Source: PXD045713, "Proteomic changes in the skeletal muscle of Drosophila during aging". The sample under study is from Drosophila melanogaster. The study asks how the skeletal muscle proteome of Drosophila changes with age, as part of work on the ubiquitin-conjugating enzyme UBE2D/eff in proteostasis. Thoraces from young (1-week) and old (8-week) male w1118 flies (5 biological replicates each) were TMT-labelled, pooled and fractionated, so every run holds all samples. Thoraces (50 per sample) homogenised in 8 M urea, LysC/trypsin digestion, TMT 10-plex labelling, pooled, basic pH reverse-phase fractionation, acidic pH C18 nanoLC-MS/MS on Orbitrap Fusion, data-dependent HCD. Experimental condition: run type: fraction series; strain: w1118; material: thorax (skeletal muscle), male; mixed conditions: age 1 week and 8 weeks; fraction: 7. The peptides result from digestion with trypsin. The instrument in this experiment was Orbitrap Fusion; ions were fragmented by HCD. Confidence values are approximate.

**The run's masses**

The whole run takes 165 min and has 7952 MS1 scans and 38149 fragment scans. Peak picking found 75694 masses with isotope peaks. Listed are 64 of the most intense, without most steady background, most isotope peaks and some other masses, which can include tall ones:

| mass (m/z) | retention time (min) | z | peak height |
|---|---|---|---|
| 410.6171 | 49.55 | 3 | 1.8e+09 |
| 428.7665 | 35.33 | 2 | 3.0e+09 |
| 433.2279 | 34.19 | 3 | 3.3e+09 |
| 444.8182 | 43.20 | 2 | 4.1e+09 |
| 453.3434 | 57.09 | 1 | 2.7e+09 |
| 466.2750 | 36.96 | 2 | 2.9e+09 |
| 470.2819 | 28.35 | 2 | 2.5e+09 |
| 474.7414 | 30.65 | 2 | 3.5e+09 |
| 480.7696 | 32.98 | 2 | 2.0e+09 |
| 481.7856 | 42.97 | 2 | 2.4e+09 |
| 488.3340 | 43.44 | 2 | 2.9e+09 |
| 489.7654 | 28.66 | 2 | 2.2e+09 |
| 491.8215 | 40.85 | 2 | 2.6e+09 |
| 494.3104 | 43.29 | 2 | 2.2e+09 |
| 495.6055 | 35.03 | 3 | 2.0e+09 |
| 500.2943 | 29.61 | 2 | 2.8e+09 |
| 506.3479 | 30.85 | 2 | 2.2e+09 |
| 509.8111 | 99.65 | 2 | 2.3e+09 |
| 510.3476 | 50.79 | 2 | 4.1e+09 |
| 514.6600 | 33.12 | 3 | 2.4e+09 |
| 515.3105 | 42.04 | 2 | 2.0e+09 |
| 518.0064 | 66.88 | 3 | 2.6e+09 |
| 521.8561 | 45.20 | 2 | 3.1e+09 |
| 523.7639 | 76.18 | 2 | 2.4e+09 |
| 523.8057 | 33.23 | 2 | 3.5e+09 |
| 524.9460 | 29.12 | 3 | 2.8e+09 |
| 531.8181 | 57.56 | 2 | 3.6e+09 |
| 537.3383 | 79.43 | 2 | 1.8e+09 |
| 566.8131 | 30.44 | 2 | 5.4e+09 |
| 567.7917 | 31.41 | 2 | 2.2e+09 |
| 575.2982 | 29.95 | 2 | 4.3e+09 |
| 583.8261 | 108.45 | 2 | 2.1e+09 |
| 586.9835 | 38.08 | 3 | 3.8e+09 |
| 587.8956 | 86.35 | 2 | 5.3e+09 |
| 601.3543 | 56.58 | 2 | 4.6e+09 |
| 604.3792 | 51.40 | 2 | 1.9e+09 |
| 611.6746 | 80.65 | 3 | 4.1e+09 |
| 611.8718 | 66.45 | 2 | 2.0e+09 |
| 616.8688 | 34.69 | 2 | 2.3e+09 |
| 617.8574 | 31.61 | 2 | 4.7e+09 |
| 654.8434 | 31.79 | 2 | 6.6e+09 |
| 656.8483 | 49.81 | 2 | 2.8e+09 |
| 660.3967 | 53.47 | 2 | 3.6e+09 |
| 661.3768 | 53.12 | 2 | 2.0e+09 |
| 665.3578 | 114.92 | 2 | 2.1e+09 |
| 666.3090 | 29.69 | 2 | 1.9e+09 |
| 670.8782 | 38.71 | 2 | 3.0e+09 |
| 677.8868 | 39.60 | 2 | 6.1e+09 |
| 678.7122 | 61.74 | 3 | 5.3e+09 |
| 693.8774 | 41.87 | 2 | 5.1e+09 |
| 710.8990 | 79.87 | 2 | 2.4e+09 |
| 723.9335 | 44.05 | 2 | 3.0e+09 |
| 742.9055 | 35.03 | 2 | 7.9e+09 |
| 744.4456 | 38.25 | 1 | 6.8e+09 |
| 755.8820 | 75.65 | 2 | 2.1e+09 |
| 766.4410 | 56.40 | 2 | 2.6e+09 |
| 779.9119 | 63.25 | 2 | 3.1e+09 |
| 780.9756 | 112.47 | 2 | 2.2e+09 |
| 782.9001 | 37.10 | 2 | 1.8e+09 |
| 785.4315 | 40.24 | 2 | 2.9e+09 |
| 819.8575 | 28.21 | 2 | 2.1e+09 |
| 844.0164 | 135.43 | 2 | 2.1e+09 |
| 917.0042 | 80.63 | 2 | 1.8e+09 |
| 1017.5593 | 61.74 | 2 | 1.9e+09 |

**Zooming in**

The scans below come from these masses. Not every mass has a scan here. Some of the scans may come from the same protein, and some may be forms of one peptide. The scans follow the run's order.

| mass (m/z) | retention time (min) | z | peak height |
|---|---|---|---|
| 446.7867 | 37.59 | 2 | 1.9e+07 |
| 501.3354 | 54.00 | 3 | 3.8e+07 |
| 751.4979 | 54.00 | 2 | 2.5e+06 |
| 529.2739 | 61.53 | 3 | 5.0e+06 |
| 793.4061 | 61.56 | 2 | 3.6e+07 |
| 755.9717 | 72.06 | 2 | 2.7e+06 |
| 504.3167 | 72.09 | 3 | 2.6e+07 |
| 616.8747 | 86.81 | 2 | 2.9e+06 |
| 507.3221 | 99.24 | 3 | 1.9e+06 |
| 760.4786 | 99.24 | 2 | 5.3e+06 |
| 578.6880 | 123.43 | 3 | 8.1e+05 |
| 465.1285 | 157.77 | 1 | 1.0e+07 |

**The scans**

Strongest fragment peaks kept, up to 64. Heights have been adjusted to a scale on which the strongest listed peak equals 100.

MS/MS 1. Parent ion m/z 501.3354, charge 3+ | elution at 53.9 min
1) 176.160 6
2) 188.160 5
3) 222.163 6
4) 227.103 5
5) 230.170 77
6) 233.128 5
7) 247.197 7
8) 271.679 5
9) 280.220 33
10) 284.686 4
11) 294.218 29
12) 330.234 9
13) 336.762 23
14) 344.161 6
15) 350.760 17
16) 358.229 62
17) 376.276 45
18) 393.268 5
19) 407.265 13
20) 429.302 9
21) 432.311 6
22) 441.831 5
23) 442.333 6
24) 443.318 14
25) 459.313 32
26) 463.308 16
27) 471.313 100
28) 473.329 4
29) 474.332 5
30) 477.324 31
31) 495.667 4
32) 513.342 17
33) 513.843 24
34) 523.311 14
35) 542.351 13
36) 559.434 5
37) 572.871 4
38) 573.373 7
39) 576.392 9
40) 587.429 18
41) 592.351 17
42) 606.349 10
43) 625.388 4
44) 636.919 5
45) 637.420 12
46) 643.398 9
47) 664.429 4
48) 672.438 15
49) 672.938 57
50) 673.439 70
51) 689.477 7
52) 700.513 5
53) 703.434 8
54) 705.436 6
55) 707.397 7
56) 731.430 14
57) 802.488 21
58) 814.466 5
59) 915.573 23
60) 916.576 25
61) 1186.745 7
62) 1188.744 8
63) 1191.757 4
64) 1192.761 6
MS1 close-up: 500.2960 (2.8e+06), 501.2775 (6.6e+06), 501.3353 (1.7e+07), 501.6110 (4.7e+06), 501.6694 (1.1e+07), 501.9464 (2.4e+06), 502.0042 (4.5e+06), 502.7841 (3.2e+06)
Fragment annotation: tag ion 230.170; b1 2+ 294.218; b2 2+ 350.760; y1 376.276; y2-H2O 459.313; y2 477.324; b5 2+ 513.342; a1 559.434; b1 587.429; y3 592.351; b2 700.513; y4 705.436; y5 802.488; y6 915.573; y6 iso1 916.576
Best candidate: (tmt)-K(tmt)LPIDTK(tmt)
Confidence in the match: almost certain

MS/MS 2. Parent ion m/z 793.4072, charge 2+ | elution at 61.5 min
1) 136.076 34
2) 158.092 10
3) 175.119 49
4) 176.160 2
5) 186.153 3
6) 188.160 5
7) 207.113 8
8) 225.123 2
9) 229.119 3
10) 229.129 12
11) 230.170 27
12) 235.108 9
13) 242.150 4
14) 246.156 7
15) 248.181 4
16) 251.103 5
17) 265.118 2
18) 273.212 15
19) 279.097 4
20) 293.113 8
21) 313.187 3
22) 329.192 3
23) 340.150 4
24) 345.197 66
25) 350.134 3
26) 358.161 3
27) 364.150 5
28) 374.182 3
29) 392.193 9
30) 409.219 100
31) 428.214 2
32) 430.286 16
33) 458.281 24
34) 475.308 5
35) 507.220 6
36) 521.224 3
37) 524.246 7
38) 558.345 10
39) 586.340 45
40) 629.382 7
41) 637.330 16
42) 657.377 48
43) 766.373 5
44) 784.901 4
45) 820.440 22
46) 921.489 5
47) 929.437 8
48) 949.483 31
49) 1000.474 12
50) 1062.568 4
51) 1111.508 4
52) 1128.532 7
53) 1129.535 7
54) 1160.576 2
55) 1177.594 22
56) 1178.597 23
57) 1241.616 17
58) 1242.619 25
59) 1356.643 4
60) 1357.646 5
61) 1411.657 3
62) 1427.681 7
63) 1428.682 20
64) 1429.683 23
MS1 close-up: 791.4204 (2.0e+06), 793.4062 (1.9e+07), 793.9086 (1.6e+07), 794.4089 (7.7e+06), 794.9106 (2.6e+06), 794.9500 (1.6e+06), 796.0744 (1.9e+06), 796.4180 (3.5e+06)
Fragment annotation: Y immonium 136.076; y1-NH3 158.092; y1 175.119; internal-AY-CO 207.113; internal-ID 229.119; y2-NH3 229.129; tag ion 230.170; internal-AY 235.108; internal-LQ 242.150; y2 246.156; internal-DY-CO 251.103; internal-YE-CO 265.118; internal-DY 279.097; internal-YE 293.113; internal-LQA 313.187; internal-EID-H2O 340.150; b1 345.197; internal-DYA 350.134; internal-EID 358.161; internal-AYE 364.150; y3-NH3 392.193; y3 409.219; a2 430.286; b2 458.281; y4-NH3 507.220; internal-YEID 521.224; y4 524.246; a3 558.345; b3 586.340; a4 629.382; y5 637.330; b4 657.377; y6 766.373; p-NH3 2+ 784.901; b5 820.440; a6 921.489; y7 929.437; b6 949.483; y8 1000.474; b7 1062.568; y9-NH3 1111.508; y9 1128.532; y9 iso1 1129.535; b8-NH3 1160.576; b8 1177.594; b8 iso1 1178.597; y10 1241.616; y10 iso1 1242.619
Best candidate: (tmt)-DLQAYEIDYAR
Confidence in the match: almost certain

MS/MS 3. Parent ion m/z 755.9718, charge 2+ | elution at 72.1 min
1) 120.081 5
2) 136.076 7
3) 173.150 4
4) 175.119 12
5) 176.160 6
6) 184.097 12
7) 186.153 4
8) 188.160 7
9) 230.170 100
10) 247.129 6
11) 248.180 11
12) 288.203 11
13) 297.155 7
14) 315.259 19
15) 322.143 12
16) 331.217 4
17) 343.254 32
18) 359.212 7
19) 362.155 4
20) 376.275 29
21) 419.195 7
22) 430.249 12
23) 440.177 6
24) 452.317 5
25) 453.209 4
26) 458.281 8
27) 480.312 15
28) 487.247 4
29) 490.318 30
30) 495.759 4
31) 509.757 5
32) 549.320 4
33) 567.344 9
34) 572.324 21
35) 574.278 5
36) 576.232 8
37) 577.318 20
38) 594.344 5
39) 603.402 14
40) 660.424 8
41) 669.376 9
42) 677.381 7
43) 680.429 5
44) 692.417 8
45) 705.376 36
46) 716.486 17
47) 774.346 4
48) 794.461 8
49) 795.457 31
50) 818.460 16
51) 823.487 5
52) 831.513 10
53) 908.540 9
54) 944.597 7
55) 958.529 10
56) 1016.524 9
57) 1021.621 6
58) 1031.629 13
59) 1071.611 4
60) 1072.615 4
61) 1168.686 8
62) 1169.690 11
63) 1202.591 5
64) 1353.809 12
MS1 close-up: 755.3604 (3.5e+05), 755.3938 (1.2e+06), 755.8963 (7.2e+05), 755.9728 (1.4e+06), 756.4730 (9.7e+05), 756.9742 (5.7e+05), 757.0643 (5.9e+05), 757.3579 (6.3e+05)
Fragment annotation: tag ion 230.170; a1 315.259; b1 343.254; y1 376.275; a2 452.317; internal-HSLD 453.209; b2 480.312; y2 490.318; b3 567.344; y3 603.402; b4 680.429; y4 716.486; b5 795.457; y5 831.513; b6 908.540; y6 944.597; b7 1021.621; y7 1031.629; y8 1168.686; y8 iso1 1169.690
Best candidate: (tmt)-LHSLDLINK(tmt)
Confidence in the match: almost certain

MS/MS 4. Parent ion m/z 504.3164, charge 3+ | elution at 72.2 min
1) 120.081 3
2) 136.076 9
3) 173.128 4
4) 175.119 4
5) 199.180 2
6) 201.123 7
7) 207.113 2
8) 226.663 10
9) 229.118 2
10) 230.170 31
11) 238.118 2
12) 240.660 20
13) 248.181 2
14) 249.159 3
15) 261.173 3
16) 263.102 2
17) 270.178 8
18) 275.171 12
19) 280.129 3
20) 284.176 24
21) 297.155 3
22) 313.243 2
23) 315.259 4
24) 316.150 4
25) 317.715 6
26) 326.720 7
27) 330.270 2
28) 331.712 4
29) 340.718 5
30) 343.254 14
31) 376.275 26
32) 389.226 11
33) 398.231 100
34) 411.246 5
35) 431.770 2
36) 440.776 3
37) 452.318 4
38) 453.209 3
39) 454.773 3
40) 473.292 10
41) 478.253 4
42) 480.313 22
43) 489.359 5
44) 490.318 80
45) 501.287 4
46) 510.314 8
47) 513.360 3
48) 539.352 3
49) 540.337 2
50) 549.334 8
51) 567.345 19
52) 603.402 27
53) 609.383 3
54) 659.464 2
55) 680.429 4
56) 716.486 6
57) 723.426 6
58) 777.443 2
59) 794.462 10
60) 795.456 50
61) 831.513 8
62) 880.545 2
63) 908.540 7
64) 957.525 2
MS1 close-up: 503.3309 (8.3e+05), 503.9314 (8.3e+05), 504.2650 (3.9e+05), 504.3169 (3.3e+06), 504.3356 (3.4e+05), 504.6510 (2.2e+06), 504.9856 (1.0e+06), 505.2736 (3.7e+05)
The same neutral mass as scan 3, in a different charge state and at about the same time. Shared peaks include that scan's b4, b5, b6, y1, y2, y3, y4 and y5.
Fragment annotation: internal-SL-CO 173.128; internal-SL 201.123; internal-LD 229.118; tag ion 230.170; b2 2+ 240.660; b3-H2O 2+ 275.171; b3 2+ 284.176; a1 315.259; internal-SLD 316.150; b4-H2O 2+ 331.712; b4 2+ 340.718; b1 343.254; y1 376.275; b5-H2O 2+ 389.226; b5 2+ 398.231; a2 452.318; internal-HSLD 453.209; b6 2+ 454.773; y2-NH3 473.292; b2 480.313; y2 490.318; a3 539.352; b3-H2O 549.334; b3 567.345; y3 603.402; b4 680.429; y4 716.486; b5-H2O 777.443; b5 795.456; y5 831.513; a6 880.545; b6 908.540
Best candidate: (tmt)-LHSLDLINK(tmt)
Confidence in the match: almost certain

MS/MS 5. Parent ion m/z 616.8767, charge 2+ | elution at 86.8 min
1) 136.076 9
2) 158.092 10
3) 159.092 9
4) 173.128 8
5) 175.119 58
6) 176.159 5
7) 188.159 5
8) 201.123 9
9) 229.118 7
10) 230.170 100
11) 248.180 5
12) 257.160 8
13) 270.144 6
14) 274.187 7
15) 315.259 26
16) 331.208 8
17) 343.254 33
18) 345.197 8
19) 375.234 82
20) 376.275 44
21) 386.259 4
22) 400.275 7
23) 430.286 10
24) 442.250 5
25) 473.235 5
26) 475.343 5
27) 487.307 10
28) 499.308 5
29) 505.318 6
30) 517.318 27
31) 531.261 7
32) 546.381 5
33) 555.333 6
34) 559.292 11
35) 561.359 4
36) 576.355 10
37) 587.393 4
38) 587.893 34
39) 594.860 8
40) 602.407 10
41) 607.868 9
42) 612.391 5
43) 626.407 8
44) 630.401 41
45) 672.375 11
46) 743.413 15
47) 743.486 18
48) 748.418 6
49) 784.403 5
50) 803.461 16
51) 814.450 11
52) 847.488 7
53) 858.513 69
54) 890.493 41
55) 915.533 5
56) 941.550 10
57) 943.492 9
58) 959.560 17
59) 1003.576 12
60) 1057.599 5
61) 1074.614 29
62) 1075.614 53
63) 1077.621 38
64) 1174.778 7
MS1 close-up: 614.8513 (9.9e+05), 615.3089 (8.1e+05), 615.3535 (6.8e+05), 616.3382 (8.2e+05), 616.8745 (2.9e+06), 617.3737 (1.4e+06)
Fragment annotation: y1-NH3 158.092; internal-SI-CO 173.128; y1 175.119; internal-SI 201.123; internal-LD 229.118; tag ion 230.170; y2-NH3 257.160; y2 274.187; a1 315.259; b1 343.254; y3 375.234; b2 430.286; y4-NH3 473.235; b3-H2O 499.308; b3 517.318; a4 602.407; p-H2O 2+ 607.868; b4-H2O 612.391; b4 630.401; b5 743.486; y7 803.461; b6 858.513; y8 890.493; b7-H2O 941.550; b7 959.560
Best candidate: (tmt)-ISSILDTVR
Confidence in the match: almost certain

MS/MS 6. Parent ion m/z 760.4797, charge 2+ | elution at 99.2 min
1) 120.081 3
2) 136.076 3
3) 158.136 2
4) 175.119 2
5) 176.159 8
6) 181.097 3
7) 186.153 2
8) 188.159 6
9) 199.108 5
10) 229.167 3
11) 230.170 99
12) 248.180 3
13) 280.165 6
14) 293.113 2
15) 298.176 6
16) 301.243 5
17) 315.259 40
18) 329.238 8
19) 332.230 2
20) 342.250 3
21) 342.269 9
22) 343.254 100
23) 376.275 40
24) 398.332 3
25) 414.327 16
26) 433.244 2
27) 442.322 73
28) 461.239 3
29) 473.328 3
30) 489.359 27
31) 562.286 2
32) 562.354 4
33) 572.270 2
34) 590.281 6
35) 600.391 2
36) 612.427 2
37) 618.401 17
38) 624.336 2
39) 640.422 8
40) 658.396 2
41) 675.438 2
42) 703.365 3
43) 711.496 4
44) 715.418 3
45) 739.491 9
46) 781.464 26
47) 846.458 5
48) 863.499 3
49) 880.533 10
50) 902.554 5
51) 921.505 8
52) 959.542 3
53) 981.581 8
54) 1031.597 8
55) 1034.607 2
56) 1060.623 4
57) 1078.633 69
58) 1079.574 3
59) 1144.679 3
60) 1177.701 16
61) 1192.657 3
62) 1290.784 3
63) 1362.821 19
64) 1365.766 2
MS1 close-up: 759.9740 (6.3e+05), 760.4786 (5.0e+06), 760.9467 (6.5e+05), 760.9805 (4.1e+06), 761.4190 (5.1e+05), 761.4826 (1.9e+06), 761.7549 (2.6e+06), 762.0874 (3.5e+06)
Fragment annotation: Y immonium 136.076; internal-PT-H2O 181.097; internal-PT 199.108; tag ion 230.170; internal-VPT-H2O 280.165; internal-YE 293.113; internal-VPT 298.176; a1 315.259; b1 343.254; y1 376.275; a2 414.327; b2 442.322; internal-PTVY 461.239; y2 489.359; internal-PTVYE 590.281; y3-H2O 600.391; a4 612.427; y3 618.401; b4 640.422; internal-PTVYEL 703.365; a5 711.496; b5 739.491; y4 781.464; y5-NH3 863.499; y5 880.533; b6 902.554; y6 981.581; b7 1031.597; y7-H2O 1060.623; y7 1078.633; b8 1144.679; y8 1177.701
Best candidate: (tmt)-IVPTVYELK(tmt)
Confidence in the match: almost certain

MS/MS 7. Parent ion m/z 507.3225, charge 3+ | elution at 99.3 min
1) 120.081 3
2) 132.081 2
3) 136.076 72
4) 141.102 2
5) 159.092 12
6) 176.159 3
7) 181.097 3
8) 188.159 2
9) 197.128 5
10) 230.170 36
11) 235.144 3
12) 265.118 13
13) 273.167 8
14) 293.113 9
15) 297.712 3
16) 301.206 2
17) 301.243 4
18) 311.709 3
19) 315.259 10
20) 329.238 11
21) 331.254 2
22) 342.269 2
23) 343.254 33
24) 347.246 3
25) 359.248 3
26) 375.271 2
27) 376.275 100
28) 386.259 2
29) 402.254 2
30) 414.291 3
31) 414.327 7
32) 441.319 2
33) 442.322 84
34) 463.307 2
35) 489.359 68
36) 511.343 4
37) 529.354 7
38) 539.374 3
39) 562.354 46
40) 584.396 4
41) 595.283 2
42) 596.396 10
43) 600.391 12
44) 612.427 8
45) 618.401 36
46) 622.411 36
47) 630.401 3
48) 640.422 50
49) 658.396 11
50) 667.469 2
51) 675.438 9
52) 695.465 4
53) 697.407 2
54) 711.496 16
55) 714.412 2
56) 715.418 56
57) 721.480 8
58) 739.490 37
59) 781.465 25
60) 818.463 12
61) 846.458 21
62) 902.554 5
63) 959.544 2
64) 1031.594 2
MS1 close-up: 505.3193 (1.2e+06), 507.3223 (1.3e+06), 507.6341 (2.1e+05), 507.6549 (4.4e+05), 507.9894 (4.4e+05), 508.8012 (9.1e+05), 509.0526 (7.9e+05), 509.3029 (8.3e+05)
Same neutral mass as scan 6, at another charge and at about the same time. Recurring here: scan 6's b4, b5, b6, b7, y1, y2, y3 and y4.
Fragment annotation: Y immonium 136.076; internal-VP 197.128; tag ion 230.170; internal-YE-CO 265.118; internal-YE 293.113; a1 315.259; b1 343.254; y1-NH3 359.248; y1 376.275; a2 414.327; b2 442.322; y2 489.359; b3 539.374; y3-H2O 600.391; a4 612.427; y3 618.401; b4-H2O 622.411; b4 640.422; a5 711.496; b5-H2O 721.480; b5 739.490; y4 781.465; b6 902.554; b7 1031.594
Best candidate: (tmt)-IVPTVYELK(tmt)
Confidence in the match: almost certain

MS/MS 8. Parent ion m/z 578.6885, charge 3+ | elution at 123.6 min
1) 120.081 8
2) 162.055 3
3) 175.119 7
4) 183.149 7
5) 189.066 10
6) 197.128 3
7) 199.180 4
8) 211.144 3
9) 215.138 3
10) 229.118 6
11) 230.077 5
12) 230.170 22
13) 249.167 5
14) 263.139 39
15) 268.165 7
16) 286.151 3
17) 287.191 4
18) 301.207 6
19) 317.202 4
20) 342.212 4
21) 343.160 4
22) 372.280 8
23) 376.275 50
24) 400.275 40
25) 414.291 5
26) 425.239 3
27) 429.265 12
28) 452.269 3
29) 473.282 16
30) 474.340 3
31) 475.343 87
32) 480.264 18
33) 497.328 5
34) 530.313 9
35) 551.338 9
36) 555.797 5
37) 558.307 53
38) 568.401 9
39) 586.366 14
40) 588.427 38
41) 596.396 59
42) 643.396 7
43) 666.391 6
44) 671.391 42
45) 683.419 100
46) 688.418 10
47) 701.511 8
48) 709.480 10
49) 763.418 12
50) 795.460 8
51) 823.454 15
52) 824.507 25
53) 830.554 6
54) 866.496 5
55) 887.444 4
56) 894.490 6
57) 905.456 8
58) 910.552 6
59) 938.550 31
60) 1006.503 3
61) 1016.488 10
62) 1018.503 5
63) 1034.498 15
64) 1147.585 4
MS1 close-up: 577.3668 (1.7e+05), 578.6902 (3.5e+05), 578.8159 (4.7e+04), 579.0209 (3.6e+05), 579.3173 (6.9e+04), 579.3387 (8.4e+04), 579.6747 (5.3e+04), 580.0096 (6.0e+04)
Fragment annotation: y1 175.119; tag ion 230.170; internal-PLG 268.165; y2-NH3 286.151; b1 287.191; y6 2+ 342.212; internal-LDN 343.160; a2 372.280; b2 400.275; internal-PVLD 425.239; y4 473.282; b3 497.328; a4 568.401; y5 586.366; b4 596.396; y6-NH3 666.391; y6 683.419; b5 709.480; b6 824.507; y8 910.552; b7 938.550
Best candidate: (tmt)-GLPVLDNIPLGLQR
Confidence in the match: almost certain

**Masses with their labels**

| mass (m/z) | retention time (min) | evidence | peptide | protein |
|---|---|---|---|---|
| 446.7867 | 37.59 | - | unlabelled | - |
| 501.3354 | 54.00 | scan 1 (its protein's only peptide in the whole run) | (tmt)-K(tmt)LPIDTK(tmt) | Uncharacterized protein, isoform D (A1Z7S4) (rests on one peptide) |
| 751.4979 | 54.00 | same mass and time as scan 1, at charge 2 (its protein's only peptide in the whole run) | (tmt)-K(tmt)LPIDTK(tmt) | Uncharacterized protein, isoform D (A1Z7S4) (rests on one peptide) |
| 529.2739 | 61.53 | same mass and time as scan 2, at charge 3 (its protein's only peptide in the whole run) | (tmt)-DLQAYEIDYAR | Irk2 (rests on one peptide) |
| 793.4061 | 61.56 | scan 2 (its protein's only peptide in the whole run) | (tmt)-DLQAYEIDYAR | Irk2 (rests on one peptide) |
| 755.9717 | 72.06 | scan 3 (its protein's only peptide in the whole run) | (tmt)-LHSLDLINK(tmt) | Cand1 (rests on one peptide) |
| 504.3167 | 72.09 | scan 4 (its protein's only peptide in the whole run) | (tmt)-LHSLDLINK(tmt) | Cand1 (rests on one peptide) |
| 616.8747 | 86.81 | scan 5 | (tmt)-ISSILDTVR | raw |
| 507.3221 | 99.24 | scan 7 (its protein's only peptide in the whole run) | (tmt)-IVPTVYELK(tmt) | Acp53C14b (rests on one peptide) |
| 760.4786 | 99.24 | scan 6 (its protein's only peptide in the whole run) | (tmt)-IVPTVYELK(tmt) | Acp53C14b (rests on one peptide) |
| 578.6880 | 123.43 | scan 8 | (tmt)-GLPVLDNIPLGLQR | raw |
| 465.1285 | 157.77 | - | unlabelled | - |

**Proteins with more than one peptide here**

- Scans 5 and 8: 2 peptides of RAW (raw, Q9NJ08). These scans cover residues 475-488 and 503-511 of its 989 residues.